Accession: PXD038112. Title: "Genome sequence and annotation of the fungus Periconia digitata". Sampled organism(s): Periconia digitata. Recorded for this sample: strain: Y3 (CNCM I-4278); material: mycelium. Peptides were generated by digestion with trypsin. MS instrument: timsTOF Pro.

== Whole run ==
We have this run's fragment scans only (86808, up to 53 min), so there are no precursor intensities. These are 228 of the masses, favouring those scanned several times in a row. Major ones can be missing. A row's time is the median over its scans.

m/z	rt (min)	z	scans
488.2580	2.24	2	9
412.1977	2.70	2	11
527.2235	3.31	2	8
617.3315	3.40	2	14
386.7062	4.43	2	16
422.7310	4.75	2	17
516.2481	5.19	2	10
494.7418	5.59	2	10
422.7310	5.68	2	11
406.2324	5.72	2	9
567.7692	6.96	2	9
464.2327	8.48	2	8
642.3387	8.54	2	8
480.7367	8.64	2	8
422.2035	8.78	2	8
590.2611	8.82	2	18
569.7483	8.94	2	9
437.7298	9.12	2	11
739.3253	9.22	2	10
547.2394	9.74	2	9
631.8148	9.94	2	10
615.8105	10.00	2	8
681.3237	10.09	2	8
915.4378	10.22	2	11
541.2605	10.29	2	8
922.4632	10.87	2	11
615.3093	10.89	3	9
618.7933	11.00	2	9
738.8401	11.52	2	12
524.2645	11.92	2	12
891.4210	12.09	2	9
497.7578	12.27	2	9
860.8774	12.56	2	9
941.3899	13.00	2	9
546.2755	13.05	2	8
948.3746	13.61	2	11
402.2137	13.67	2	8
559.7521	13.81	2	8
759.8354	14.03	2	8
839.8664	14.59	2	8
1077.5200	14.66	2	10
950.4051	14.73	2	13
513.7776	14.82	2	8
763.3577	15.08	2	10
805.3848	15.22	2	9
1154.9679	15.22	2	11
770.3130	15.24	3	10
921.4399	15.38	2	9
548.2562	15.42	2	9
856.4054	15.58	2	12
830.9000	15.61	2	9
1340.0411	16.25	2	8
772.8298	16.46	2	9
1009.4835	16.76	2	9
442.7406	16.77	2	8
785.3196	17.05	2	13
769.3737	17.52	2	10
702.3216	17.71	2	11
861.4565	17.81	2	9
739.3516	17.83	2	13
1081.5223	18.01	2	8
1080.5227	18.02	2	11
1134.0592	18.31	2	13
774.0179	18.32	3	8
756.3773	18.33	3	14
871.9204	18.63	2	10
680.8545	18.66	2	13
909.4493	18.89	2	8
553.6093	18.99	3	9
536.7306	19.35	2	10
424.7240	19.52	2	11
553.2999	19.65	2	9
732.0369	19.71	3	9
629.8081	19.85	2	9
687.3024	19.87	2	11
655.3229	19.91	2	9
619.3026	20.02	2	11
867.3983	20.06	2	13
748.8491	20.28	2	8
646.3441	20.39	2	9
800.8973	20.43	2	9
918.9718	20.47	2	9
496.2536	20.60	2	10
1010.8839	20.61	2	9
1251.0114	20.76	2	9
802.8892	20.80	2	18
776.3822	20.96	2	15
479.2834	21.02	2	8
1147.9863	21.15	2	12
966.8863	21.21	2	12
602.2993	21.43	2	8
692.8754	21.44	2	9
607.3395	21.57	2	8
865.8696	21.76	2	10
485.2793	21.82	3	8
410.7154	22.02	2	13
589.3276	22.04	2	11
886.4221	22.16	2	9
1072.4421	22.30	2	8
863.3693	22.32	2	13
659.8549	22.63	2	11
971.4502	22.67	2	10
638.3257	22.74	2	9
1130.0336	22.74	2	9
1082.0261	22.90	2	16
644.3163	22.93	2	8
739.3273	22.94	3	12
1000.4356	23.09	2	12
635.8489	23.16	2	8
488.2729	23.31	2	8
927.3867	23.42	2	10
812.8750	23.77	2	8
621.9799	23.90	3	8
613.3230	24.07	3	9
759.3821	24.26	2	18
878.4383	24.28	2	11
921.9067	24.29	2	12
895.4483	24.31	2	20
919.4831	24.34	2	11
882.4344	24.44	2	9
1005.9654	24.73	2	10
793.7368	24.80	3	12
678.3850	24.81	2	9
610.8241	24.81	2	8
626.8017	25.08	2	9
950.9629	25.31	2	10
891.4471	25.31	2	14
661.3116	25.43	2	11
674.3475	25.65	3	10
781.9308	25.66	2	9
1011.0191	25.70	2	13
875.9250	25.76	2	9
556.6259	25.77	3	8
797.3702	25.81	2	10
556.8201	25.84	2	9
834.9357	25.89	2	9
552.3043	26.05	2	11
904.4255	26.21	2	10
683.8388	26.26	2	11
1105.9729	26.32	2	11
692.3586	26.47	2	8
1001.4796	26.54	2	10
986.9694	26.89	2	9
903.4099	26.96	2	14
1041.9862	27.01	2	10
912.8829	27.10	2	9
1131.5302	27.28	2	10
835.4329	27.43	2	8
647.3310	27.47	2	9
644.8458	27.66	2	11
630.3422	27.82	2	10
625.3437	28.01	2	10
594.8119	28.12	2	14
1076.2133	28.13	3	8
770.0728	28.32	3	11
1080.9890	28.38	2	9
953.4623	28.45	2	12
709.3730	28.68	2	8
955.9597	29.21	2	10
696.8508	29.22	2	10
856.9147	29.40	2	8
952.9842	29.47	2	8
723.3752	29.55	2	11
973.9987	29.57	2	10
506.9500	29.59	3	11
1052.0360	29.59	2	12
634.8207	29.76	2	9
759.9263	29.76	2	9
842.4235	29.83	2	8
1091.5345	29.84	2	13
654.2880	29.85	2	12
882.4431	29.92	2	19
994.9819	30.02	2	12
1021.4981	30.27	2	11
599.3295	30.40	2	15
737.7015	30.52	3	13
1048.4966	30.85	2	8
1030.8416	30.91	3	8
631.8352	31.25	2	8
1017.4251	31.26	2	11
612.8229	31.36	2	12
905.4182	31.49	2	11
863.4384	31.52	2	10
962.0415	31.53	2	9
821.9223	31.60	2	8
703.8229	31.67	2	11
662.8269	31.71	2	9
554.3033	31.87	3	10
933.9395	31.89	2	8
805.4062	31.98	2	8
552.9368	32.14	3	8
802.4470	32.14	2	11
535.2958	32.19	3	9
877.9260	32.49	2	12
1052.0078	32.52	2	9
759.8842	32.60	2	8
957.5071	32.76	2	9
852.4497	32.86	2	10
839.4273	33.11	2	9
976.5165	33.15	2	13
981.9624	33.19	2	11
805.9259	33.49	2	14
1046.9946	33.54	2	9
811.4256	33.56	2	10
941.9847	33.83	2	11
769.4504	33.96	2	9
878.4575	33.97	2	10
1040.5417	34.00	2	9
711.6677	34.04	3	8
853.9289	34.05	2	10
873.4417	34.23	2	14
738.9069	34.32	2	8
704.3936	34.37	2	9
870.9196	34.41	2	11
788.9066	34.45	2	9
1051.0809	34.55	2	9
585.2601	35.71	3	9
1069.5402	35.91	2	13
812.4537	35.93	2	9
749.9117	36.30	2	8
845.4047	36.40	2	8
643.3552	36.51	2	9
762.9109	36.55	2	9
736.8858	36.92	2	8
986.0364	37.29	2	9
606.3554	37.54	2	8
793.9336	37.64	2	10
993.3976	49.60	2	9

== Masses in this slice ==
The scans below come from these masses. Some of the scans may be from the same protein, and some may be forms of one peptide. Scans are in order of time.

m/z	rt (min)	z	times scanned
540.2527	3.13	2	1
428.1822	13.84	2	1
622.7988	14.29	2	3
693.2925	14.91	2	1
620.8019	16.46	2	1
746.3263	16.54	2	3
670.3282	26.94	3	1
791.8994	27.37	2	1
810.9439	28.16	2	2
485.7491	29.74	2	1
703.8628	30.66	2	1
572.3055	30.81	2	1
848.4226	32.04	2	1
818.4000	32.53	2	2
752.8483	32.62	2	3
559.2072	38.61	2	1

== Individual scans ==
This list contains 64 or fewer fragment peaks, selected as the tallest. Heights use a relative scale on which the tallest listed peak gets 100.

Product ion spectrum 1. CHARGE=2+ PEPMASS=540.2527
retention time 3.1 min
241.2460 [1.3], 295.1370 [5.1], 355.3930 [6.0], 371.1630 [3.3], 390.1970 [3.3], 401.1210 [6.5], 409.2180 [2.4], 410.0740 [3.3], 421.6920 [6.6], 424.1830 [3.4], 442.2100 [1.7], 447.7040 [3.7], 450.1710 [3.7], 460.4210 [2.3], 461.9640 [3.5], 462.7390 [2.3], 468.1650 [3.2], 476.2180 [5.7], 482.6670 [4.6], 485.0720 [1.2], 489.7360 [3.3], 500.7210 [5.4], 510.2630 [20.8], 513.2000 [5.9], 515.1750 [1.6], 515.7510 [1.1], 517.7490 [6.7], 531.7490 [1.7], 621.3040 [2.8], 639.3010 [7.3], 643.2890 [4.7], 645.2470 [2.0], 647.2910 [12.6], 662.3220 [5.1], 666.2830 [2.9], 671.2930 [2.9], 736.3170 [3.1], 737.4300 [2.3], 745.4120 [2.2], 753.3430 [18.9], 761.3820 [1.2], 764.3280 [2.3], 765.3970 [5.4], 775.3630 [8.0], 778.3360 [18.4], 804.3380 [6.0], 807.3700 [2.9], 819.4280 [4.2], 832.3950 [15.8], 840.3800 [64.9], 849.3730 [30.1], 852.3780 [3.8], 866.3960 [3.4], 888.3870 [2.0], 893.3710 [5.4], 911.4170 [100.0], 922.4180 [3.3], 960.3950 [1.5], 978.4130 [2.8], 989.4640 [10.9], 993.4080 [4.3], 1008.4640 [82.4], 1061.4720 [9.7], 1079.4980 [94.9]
What each peak is: y3 = 409.2180; b5-17 = 424.1830; y8-17^2+ = 447.7040; y4 = 510.2630; precursor-17^2+ = 531.7490; y5-18 = 621.3040; y5 = 639.3010; b7 = 671.2930; y6-17 = 736.3170; y6 = 753.3430; y7 = 840.3800; y8 = 911.4170; y9 = 1008.4640; precursor = 1079.4980
Match: APASNETYAR - very strong, 99%
Source protein: Fatty acid synthase subunit beta (PDIGIT_LOCUS13349, A0A9W4UNV6)

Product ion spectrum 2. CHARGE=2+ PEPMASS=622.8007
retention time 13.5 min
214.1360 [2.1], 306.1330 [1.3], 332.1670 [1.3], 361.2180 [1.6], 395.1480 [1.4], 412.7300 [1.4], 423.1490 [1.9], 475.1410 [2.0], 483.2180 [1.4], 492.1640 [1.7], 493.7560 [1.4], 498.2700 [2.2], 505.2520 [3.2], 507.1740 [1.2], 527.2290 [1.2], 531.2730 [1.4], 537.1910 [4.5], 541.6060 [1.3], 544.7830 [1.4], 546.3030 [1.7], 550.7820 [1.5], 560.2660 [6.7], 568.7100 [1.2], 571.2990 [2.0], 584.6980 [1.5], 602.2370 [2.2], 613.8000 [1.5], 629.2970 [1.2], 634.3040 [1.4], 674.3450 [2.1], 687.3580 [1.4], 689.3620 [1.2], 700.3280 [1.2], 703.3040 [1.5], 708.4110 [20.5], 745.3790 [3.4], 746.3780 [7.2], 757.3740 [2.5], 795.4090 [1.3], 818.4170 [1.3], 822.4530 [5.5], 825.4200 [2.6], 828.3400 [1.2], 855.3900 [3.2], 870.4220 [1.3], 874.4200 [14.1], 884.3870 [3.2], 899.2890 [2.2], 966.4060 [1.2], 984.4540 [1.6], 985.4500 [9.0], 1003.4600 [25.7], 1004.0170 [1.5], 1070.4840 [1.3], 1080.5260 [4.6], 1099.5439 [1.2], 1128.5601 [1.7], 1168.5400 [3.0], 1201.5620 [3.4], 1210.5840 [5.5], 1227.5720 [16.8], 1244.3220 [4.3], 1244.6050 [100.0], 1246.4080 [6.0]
What each peak is: y3 = 361.2180; b4 = 423.1490; b10-17^2+ = 527.2290; b5 = 537.1910; precursor-18^2+ = 613.8000; y6 = 708.4110; y7 = 822.4530; b8 = 884.3870; b10 = 1070.4840
Match: SGDYNPIHVSR - strong, 85% / another sequence or form - very weak, 15%
Source protein: Fatty acid synthase subunit beta (PDIGIT_LOCUS13349, A0A9W4UNV6)

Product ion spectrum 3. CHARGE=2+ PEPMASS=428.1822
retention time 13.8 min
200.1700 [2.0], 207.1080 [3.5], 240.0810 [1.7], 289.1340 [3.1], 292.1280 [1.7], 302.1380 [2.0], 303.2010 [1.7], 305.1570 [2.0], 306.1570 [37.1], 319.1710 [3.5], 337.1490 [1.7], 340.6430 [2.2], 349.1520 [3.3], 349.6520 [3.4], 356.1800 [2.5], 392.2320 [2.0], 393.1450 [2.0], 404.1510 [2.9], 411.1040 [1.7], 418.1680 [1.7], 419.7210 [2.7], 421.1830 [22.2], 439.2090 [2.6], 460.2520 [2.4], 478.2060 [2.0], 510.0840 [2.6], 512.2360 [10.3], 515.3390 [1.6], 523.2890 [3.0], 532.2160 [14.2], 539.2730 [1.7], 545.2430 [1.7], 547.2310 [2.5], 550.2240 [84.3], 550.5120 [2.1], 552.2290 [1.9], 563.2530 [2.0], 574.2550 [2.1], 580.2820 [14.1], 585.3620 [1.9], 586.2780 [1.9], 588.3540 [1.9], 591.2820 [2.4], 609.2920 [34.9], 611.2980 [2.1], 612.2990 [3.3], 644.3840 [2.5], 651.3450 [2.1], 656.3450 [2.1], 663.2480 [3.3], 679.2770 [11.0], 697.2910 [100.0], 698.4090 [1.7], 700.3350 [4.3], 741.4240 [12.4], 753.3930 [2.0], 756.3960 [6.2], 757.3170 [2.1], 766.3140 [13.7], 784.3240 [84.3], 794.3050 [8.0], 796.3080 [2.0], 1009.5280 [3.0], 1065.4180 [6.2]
What each peak is: y2-17 = 289.1340; y2 = 306.1570; y5^2+ = 349.1520; y3 = 421.1830; y4-18 = 532.2160; y4 = 550.2240; y5-18 = 679.2770; y5 = 697.2910; y6-18 = 766.3140; y6 = 784.3240
Match: ASFEDMR - strong, 95%
Source protein: Fatty acid synthase subunit beta (PDIGIT_LOCUS13349, A0A9W4UNV6)

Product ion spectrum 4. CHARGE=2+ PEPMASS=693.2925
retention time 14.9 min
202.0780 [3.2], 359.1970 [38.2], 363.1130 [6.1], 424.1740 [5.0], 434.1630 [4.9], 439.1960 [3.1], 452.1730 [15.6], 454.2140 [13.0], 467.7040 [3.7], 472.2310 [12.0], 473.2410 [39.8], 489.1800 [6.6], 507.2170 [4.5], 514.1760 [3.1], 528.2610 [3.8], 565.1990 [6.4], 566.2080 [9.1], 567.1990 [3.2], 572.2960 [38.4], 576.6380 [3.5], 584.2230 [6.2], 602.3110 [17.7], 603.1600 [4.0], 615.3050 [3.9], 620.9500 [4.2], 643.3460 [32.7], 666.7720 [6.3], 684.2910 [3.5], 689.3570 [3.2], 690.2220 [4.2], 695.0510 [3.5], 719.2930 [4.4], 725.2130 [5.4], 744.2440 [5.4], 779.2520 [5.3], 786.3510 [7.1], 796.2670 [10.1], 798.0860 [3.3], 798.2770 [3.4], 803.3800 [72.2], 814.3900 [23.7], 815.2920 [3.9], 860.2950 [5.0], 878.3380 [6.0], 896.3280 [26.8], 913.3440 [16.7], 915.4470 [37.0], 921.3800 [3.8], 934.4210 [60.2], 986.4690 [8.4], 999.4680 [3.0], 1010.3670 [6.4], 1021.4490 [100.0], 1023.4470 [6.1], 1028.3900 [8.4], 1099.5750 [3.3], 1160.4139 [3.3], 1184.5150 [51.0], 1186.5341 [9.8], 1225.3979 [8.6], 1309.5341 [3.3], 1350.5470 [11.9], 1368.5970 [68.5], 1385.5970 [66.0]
What each peak is: b2 = 202.0780; y3 = 359.1970; internal MC[Carbamidomethyl]A = 363.1130; b4-18 = 434.1630; b4 = 452.1730; y8^2+ = 467.7040; y4 = 473.2410; b5-18 = 565.1990; y6 = 643.3460; precursor-18^2+ = 684.2910; y7-17 = 786.3510; b7-18 = 796.2670; y7 = 803.3800; b8-17 = 896.3280; b8 = 913.3440; y8 = 934.4210; b9-17 = 1010.3670; y9 = 1021.4490; y10 = 1184.5150
Match: SNYSMC[Carbamidomethyl]AVNPSR - very strong, 99%
Source protein: Fatty acid synthase subunit beta (PDIGIT_LOCUS13349, A0A9W4UNV6)

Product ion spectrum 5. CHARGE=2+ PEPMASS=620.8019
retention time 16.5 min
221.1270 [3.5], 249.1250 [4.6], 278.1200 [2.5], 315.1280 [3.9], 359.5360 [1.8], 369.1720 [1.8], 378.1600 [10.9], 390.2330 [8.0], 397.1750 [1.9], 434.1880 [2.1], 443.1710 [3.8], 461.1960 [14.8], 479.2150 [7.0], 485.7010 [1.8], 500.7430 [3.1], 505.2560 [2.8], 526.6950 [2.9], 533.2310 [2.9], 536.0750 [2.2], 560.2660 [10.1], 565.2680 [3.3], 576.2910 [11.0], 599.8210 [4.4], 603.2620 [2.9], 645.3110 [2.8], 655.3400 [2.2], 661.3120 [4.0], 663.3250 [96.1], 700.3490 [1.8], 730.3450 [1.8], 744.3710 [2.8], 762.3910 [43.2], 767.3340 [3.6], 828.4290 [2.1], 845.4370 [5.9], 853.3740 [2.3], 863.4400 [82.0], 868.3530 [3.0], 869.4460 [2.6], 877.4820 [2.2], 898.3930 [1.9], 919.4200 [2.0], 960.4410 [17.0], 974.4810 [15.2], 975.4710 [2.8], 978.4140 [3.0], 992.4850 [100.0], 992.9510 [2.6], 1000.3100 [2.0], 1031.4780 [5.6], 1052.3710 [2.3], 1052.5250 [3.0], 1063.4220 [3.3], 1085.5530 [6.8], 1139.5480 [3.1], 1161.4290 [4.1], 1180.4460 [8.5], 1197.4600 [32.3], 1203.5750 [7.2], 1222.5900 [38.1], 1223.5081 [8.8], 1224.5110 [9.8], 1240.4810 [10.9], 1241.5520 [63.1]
What each peak is: a2 = 221.1270; b2 = 249.1250; b3 = 378.1600; y4 = 390.2330; b4-18 = 461.1960; b4 = 479.2150; y5 = 505.2560; b5-18 = 560.2660; y6 = 576.2910; y7-18 = 645.3110; y7 = 663.3250; y8-18 = 744.3710; y8 = 762.3910; y9-18 = 845.4370; y9 = 863.4400; y10-18 = 974.4810; y10-17 = 975.4710; y10 = 992.4850; y11 = 1139.5480
Match: TFETVSADGSVK - very strong, 99%
Source protein: Fatty acid synthase subunit beta (PDIGIT_LOCUS13349, A0A9W4UNV6)

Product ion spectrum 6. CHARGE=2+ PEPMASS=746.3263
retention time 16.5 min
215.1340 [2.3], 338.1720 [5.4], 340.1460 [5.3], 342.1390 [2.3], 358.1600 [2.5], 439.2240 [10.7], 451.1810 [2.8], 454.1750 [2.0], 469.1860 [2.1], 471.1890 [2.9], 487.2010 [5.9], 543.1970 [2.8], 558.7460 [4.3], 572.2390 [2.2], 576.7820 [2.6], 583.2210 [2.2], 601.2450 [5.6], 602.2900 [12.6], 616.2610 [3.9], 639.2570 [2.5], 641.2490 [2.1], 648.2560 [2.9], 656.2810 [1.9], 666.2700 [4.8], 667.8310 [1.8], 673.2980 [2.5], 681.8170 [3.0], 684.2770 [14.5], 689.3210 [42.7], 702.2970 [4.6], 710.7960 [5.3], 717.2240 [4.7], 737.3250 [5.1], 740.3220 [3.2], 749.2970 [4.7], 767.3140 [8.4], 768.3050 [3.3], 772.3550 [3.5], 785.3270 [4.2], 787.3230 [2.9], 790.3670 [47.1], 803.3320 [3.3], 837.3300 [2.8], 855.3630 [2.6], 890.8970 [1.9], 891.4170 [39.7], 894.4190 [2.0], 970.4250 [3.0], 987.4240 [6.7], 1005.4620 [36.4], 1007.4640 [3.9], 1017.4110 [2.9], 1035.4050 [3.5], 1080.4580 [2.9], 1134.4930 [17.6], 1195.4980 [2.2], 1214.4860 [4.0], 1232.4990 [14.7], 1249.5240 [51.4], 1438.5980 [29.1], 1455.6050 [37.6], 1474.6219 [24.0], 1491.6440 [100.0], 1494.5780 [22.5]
What each peak is: a2 = 215.1340; b3-18 = 340.1460; b3 = 358.1600; y3 = 439.2240; b4-18 = 469.1860; b4 = 487.2010; y9-18^2+ = 558.7460; b5 = 601.2450; y4 = 602.2900; y10-18^2+ = 616.2610; y11-17^2+ = 673.2980; y11^2+ = 681.8170; b6-18 = 684.2770; y5 = 689.3210; b6 = 702.2970; precursor-18^2+ = 737.3250; y6-18 = 772.3550; b7-18 = 785.3270; y6 = 790.3670; b7 = 803.3320; y7 = 891.4170; y8 = 1005.4620; b9-18 = 1035.4050; y9 = 1134.4930; y10-17 = 1232.4990; y10 = 1249.5240; precursor = 1491.6440
Match: EIDENTTSYTYR - very strong, 99%
Source protein: Fatty acid synthase subunit beta (PDIGIT_LOCUS13349, A0A9W4UNV6)

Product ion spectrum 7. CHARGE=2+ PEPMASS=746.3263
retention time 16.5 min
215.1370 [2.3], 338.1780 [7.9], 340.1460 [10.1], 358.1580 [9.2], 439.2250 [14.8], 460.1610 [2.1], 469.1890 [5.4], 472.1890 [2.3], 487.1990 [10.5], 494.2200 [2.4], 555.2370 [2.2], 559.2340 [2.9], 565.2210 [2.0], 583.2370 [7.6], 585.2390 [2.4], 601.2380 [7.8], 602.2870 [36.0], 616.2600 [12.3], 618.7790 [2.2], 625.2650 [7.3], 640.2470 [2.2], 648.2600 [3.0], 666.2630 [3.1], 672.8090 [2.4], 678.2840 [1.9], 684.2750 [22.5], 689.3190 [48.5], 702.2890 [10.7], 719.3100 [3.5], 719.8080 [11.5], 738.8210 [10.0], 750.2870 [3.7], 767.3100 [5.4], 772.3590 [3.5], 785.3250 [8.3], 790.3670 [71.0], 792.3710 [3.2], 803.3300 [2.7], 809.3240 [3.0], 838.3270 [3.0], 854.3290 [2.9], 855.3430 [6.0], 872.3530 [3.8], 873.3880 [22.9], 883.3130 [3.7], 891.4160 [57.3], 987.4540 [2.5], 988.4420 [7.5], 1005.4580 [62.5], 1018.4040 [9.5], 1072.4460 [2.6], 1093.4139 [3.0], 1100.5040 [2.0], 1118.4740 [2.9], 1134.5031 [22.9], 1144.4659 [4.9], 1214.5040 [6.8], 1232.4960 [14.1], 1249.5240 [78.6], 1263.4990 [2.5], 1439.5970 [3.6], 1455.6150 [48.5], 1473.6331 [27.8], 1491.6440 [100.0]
Same precursor as scan 6 and at about the same time. The peaks in common include scan 6's y3, y4, y5, y6, y7, y8, y9 and y10.
What each peak is: a2 = 215.1370; y2 = 338.1780; b3-18 = 340.1460; b3 = 358.1580; y3 = 439.2250; internal DENT = 460.1610; b4-18 = 469.1890; b4 = 487.1990; y8-18^2+ = 494.2200; y9-17^2+ = 559.2340; b5-18 = 583.2370; b5 = 601.2380; y4 = 602.2870; y10-18^2+ = 616.2600; y10^2+ = 625.2650; y11-18^2+ = 672.8090; b6-18 = 684.2750; y5 = 689.3190; b6 = 702.2890; y6-18 = 772.3590; b7-18 = 785.3250; y6 = 790.3670; b7 = 803.3300; b8-18 = 872.3530; y7 = 891.4160; y8-18 = 987.4540; y8-17 = 988.4420; y8 = 1005.4580; y9 = 1134.5031; y10-17 = 1232.4960; y10 = 1249.5240; precursor = 1491.6440
Match: EIDENTTSYTYR - very strong, 99%
Source protein: Fatty acid synthase subunit beta (PDIGIT_LOCUS13349, A0A9W4UNV6)

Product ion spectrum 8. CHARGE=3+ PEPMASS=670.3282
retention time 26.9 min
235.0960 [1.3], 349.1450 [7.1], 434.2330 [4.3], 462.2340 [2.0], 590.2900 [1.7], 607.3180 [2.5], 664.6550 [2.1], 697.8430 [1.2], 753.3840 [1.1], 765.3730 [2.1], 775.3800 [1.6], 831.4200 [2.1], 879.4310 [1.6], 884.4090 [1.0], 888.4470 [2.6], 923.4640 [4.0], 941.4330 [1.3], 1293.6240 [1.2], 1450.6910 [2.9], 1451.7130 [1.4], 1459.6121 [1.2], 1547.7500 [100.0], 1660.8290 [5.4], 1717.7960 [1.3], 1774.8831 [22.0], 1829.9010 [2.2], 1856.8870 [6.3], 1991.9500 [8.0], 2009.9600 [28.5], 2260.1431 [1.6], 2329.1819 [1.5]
What each peak is: b3 = 349.1450; a4 = 434.2330; b4 = 462.2340; y11^2+ = 590.2900; internal PGTITH = 607.3180; precursor-17^3+ = 664.6550; y7 = 753.3840; y15-18^2+ = 765.3730; y17-17^2+ = 879.4310; y8 = 884.4090; y18^2+ = 923.4640; y9 = 941.4330; y14 = 1450.6910; y15 = 1547.7500; y16 = 1660.8290; b17-18 = 1717.7960; y17 = 1774.8831
Match: YANLPGTITHGMYSSAAVR - strong, 90%
Source protein: Fatty acid synthase subunit beta (PDIGIT_LOCUS13349, A0A9W4UNV6)

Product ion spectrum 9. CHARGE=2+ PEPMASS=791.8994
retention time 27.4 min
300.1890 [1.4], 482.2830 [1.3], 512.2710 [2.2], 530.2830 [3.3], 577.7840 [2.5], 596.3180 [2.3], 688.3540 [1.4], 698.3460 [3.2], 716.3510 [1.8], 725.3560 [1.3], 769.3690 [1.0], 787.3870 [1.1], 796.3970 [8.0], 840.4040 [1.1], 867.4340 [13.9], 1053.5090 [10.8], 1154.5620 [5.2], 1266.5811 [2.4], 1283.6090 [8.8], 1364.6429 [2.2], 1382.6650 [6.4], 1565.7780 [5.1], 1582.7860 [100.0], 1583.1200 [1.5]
What each peak is: b3 = 300.1890; y4 = 482.2830; b5-18 = 512.2710; b5 = 530.2830; y10^2+ = 577.7840; y5 = 596.3180; a6 = 688.3540; b6-18 = 698.3460; b6 = 716.3510; y6 = 725.3560; b7-18 = 769.3690; b7 = 787.3870; y7 = 796.3970; b8-18 = 840.4040; y8 = 867.4340; y9 = 1053.5090; y10 = 1154.5620; y11-17 = 1266.5811; y11 = 1283.6090; y12-18 = 1364.6429; y12 = 1382.6650; precursor = 1582.7860
Match: SLVETWAAENHIGR - very strong, 99%
Source protein: Fatty acid synthase subunit beta (PDIGIT_LOCUS13349, A0A9W4UNV6)

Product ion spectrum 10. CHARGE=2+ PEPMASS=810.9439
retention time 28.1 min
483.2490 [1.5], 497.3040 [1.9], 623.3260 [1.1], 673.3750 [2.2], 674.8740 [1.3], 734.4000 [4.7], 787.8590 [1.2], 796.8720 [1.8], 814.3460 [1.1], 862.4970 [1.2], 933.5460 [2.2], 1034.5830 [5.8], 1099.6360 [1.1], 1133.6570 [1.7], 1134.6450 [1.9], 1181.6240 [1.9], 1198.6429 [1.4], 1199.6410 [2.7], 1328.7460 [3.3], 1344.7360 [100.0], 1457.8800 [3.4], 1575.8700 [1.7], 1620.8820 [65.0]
What each peak is: y6 = 734.4000; y7 = 862.4970; y8 = 933.5460; y9 = 1034.5830; y10 = 1133.6570; y12 = 1344.7360; precursor = 1620.8820
Match: YIPNVTAKPFELTK - strong, 90%
Source protein: Fatty acid synthase subunit beta (PDIGIT_LOCUS13349, A0A9W4UNV6)

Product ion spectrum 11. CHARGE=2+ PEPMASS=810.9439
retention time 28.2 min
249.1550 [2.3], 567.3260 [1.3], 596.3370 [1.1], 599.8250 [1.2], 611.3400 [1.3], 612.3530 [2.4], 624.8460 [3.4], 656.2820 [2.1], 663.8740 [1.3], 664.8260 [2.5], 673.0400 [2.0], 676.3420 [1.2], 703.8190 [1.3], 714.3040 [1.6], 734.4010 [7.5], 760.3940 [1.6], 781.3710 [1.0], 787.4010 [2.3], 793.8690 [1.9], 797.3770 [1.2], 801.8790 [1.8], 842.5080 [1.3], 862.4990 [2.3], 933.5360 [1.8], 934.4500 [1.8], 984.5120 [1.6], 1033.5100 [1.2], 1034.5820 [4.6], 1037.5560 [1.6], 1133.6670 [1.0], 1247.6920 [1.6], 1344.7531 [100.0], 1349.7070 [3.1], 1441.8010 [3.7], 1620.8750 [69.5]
Same precursor as scan 10 and at about the same time. Recurring here: that scan's y6, y7, y8, y9, y10 and y12.
What each peak is: a2 = 249.1550; y10^2+ = 567.3260; y12-18^2+ = 663.8740; y6 = 734.4010; y7 = 862.4990; y8 = 933.5360; y9 = 1034.5820; y10 = 1133.6670; y11 = 1247.6920; y12 = 1344.7531
Match: YIPNVTAKPFELTK - very strong, 99%
Source protein: Fatty acid synthase subunit beta (PDIGIT_LOCUS13349, A0A9W4UNV6)

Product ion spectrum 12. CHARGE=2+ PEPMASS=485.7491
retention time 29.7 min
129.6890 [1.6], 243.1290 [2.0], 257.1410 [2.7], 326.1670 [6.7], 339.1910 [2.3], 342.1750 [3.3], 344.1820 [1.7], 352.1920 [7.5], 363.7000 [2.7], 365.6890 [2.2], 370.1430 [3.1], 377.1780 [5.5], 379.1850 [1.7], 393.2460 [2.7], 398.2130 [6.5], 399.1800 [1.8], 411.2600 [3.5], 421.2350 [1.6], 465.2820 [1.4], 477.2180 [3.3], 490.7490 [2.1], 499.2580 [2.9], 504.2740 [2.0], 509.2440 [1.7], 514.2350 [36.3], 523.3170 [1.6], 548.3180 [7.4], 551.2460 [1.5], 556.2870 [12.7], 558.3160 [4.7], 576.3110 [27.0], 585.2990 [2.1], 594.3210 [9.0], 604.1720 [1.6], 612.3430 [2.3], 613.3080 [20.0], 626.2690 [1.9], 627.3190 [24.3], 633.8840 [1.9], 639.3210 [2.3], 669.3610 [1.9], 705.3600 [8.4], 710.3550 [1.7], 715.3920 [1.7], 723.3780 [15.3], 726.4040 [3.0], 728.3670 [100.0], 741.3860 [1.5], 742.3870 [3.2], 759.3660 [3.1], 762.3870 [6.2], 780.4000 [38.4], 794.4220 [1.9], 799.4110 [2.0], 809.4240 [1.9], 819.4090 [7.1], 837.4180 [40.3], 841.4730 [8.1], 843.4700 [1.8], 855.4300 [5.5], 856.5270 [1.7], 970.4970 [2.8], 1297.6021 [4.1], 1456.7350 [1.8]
What each peak is: b2 = 243.1290; b3-18 = 326.1670; b3 = 344.1820; y4 = 377.1780; internal IHF = 398.2130; y8^2+ = 421.2350; internal LTIH = 465.2820; y5 = 514.2350; b5-18 = 576.3110; b5 = 594.3210; y6 = 627.3190; y7-18 = 710.3550; b6-18 = 723.3780; y7 = 728.3670; b6 = 741.3860; b7-18 = 780.4000; b8-18 = 837.4180; b8 = 855.4300; precursor = 970.4970
Match: ELTIHFGGP - very strong, 99%
Source protein: Fatty acid synthase subunit beta (PDIGIT_LOCUS13349, A0A9W4UNV6)

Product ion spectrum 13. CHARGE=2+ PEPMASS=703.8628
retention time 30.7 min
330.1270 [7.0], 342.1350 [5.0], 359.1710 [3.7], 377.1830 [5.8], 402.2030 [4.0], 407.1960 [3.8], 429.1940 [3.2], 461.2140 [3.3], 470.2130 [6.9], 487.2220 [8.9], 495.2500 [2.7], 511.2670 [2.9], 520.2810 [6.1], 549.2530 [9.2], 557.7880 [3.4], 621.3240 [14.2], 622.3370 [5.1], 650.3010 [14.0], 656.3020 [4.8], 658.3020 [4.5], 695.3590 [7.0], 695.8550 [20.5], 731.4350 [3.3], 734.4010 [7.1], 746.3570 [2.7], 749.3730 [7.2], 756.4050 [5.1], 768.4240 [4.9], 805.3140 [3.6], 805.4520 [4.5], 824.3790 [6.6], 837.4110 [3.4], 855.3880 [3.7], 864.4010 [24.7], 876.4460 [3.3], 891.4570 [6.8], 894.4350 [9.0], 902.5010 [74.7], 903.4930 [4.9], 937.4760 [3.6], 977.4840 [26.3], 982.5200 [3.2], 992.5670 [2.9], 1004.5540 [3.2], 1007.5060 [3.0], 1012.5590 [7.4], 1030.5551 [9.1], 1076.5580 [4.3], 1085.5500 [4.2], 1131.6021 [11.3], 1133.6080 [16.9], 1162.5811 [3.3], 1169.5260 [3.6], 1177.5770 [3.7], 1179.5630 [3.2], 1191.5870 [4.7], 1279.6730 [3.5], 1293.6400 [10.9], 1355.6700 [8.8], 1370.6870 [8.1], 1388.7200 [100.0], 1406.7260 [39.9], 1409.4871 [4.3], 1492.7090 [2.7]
What each peak is: b3-18 = 359.1710; b3 = 377.1830; y3 = 407.1960; b4-18 = 487.2220; y4 = 520.2810; y10-17^2+ = 557.7880; y5 = 621.3240; b6-17 = 656.3020; precursor-17^2+ = 695.3590; y6 = 734.4010; y7 = 805.4520; y8 = 902.5010; b9-18 = 982.5200; y9-18 = 1012.5590; y9 = 1030.5551; b10 = 1131.6021; precursor = 1406.7260
Match: QFTQPALTLMEK - very strong, 99%
Source protein: Fatty acid synthase subunit beta (PDIGIT_LOCUS13349, A0A9W4UNV6)

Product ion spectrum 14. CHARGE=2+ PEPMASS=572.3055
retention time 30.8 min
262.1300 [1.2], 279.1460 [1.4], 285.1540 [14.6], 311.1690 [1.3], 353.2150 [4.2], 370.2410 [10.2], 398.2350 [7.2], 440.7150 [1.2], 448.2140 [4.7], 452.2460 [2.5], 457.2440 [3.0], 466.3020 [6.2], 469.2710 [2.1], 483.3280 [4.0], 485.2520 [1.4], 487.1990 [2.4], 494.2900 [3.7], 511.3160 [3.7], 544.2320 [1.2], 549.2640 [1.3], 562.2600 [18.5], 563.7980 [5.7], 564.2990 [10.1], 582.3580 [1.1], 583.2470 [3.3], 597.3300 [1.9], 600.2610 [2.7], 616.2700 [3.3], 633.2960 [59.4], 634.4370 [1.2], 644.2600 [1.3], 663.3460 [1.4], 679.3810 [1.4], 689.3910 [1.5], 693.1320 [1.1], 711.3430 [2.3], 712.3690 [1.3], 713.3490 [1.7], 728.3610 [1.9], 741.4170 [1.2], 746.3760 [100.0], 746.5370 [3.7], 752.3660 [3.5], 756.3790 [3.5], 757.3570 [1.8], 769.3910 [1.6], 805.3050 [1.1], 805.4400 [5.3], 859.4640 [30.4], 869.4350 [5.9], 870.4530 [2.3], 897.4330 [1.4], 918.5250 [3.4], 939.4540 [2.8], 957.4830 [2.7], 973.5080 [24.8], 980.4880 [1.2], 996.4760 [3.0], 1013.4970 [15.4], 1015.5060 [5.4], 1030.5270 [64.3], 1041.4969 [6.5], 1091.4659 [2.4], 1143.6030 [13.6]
What each peak is: b3 = 285.1540; a4 = 370.2410; b4 = 398.2350; y3 = 448.2140; a5 = 483.3280; internal LANW = 485.2520; b5-17 = 494.2900; b5 = 511.3160; y4 = 562.2600; precursor-17^2+ = 563.7980; b6 = 582.3580; y5-17 = 616.2700; y5 = 633.2960; b7-17 = 679.3810; y6-18 = 728.3610; y6 = 746.3760; y7 = 859.4640; y8 = 973.5080; b9-17 = 980.4880; y9-17 = 1013.4970; y9 = 1030.5270; precursor = 1143.6030
Match: IGNILANWDK - very strong, 99%
Source protein: Fatty acid synthase subunit beta (PDIGIT_LOCUS13349, A0A9W4UNV6)

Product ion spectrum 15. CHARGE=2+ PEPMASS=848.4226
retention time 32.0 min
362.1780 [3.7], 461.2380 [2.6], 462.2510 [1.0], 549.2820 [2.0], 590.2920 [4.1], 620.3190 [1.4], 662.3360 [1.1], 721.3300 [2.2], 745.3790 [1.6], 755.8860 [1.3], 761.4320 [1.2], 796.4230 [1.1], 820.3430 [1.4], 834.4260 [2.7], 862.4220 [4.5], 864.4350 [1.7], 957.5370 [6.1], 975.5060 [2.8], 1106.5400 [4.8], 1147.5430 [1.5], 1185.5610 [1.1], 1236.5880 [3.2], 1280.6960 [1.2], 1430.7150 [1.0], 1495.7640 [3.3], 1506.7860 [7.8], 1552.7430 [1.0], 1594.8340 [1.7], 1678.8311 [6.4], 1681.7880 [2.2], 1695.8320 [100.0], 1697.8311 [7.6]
What each peak is: b3 = 362.1780; y5 = 549.2820; b5 = 590.2920; y6 = 620.3190; b6 = 721.3300; b7 = 834.4260; y8 = 862.4220; y9 = 975.5060; y10 = 1106.5400; b10 = 1147.5430; y13-17 = 1430.7150; precursor = 1695.8320
Match: [Gln->pyro-Glu]-QHLVEMINQAAETTK - strong, 90%
Source protein: Fatty acid synthase subunit beta (PDIGIT_LOCUS13349, A0A9W4UNV6)

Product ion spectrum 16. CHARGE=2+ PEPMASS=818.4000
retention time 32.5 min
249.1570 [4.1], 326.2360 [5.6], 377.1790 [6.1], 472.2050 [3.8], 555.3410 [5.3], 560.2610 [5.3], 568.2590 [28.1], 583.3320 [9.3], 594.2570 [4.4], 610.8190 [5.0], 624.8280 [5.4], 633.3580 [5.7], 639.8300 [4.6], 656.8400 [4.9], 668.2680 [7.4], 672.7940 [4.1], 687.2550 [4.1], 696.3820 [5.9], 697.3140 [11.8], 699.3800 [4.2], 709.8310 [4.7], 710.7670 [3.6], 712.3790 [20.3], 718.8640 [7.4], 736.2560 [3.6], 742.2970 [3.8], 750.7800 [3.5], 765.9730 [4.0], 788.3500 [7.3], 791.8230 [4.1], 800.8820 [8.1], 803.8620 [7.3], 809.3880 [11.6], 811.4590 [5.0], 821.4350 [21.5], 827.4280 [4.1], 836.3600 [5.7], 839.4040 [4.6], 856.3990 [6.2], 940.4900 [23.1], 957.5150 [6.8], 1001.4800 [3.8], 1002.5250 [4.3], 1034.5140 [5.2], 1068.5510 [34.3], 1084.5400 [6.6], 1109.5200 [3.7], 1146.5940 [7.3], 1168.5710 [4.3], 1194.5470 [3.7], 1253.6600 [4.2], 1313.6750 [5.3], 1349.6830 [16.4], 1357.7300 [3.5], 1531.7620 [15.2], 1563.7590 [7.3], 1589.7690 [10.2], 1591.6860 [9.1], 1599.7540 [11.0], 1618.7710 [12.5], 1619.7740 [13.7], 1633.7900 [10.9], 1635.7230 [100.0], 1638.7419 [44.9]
What each peak is: b3 = 326.2360; y5 = 568.2590; b6 = 583.3320; b7 = 712.3790; precursor-18^2+ = 809.3880; b8 = 811.4590; b9 = 940.4900; b10 = 1068.5510; b13-18 = 1349.6830
Match: VLLGEAEVEQPTTSY - moderate, 80% / another sequence or form - very weak, 20%
Source protein: Fatty acid synthase subunit beta (PDIGIT_LOCUS13349, A0A9W4UNV6), if the peptide is right

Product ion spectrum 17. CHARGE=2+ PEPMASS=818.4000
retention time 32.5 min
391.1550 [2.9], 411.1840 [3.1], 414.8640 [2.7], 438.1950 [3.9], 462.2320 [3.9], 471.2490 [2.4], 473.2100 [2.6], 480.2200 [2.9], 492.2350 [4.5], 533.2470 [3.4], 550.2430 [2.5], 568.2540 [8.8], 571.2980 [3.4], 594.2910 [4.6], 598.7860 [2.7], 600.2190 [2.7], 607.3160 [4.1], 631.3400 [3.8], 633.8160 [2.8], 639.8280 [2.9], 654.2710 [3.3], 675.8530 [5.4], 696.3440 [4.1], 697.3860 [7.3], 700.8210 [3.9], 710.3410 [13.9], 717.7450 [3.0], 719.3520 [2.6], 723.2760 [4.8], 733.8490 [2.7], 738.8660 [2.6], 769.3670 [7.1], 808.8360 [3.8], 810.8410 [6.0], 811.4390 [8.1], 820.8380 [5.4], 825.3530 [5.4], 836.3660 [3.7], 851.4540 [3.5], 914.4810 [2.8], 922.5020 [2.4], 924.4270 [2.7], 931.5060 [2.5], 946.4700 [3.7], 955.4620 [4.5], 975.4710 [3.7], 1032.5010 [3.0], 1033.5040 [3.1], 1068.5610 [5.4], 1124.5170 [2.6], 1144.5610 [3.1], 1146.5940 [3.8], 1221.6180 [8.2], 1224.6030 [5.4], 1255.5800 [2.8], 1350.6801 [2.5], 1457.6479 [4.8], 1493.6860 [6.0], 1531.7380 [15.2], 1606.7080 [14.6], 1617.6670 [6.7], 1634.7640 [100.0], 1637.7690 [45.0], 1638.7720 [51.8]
What each peak is: y5-18 = 550.2430; y5 = 568.2540; y7 = 825.3530; b9-18 = 922.5020; y8 = 924.4270; b10 = 1068.5610; y10 = 1124.5170; b13-17 = 1350.6801
Match: VLLGEAEVEQPTTSY - moderate, 70% / another sequence or form - very weak, 30%
Source protein: Fatty acid synthase subunit beta (PDIGIT_LOCUS13349, A0A9W4UNV6), if the peptide is right

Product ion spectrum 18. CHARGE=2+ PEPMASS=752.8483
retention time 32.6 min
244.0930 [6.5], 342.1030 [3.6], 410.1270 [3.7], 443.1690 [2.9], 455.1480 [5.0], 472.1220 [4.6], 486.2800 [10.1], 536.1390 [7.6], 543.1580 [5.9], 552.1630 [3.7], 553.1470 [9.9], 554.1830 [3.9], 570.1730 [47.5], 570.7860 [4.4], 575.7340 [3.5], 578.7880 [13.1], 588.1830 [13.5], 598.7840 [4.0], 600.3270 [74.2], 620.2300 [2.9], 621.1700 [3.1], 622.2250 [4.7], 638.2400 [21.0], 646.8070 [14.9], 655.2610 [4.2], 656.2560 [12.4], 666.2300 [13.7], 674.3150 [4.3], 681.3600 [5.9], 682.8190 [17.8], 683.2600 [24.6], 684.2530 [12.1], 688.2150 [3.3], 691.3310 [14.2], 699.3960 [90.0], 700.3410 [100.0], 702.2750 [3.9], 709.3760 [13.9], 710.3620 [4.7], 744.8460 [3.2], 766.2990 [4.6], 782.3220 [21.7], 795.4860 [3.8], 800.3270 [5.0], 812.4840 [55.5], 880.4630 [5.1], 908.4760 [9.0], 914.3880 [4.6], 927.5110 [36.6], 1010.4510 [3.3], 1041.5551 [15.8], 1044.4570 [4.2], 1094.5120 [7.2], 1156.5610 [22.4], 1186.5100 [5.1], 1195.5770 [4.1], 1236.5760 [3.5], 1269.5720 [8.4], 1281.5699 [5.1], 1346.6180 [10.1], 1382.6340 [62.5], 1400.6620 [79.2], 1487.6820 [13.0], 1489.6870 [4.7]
What each peak is: none made
Match: no confident match

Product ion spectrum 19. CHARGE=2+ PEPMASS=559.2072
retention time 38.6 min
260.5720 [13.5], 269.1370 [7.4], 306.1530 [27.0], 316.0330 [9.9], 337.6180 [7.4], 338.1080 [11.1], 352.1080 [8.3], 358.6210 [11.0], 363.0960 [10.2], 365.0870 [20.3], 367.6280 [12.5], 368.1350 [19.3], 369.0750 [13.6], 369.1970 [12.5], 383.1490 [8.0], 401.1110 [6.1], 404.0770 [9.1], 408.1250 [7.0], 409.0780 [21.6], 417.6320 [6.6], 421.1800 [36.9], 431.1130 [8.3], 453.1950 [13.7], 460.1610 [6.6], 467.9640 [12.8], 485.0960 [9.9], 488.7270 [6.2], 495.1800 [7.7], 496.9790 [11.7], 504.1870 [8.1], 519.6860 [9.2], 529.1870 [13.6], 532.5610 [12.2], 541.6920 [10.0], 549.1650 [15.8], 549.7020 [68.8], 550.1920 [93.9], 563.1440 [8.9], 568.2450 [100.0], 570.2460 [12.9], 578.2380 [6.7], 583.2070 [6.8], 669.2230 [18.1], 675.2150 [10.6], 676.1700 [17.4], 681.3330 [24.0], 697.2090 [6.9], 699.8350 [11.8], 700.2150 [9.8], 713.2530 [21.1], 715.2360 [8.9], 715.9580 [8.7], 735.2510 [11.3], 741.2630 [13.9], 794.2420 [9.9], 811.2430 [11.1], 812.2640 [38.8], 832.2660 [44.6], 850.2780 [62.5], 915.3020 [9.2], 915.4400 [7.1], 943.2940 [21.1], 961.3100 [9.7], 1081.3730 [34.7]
What each peak is: none made
Match: no reliable match

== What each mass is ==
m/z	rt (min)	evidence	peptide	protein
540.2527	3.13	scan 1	APASNETYAR	Fatty acid synthase subunit beta (A0A9W4UNV6)
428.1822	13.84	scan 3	ASFEDMR	Fatty acid synthase subunit beta (A0A9W4UNV6)
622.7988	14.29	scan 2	SGDYNPIHVSR	Fatty acid synthase subunit beta (A0A9W4UNV6)
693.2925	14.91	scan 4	SNYSMC[Carbamidomethyl]AVNPSR	Fatty acid synthase subunit beta (A0A9W4UNV6)
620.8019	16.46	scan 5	TFETVSADGSVK	Fatty acid synthase subunit beta (A0A9W4UNV6)
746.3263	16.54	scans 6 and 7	EIDENTTSYTYR	Fatty acid synthase subunit beta (A0A9W4UNV6)
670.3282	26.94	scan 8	YANLPGTITHGMYSSAAVR	Fatty acid synthase subunit beta (A0A9W4UNV6)
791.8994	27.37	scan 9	SLVETWAAENHIGR	Fatty acid synthase subunit beta (A0A9W4UNV6)
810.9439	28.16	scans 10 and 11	YIPNVTAKPFELTK	Fatty acid synthase subunit beta (A0A9W4UNV6)
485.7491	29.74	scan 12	ELTIHFGGP	Fatty acid synthase subunit beta (A0A9W4UNV6)
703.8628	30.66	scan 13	QFTQPALTLMEK	Fatty acid synthase subunit beta (A0A9W4UNV6)
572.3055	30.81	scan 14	IGNILANWDK	Fatty acid synthase subunit beta (A0A9W4UNV6)
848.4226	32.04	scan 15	[Gln->pyro-Glu]-QHLVEMINQAAETTK	Fatty acid synthase subunit beta (A0A9W4UNV6)
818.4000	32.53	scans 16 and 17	VLLGEAEVEQPTTSY (uncertain)	Fatty acid synthase subunit beta (A0A9W4UNV6), if the peptide is right
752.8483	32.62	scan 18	unknown	-
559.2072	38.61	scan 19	unknown	-

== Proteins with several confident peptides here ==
- Scans 1, 2, 3, 4, 5, 6, 7, 8, 9, 10, 11, 12, 13, 14 and 15: 13 peptides of Fatty acid synthase subunit beta (PDIGIT_LOCUS13349, A0A9W4UNV6). These scans cover residues 1568-1577, 1579-1589, 1594-1626, 1739-1747, 1760-1771, 1778-1789, 1799-1817, 1874-1885, 1962-1976, 2034-2047 and 2062-2071 of its 2084 residues. Scans 16 and 17 may belong here too.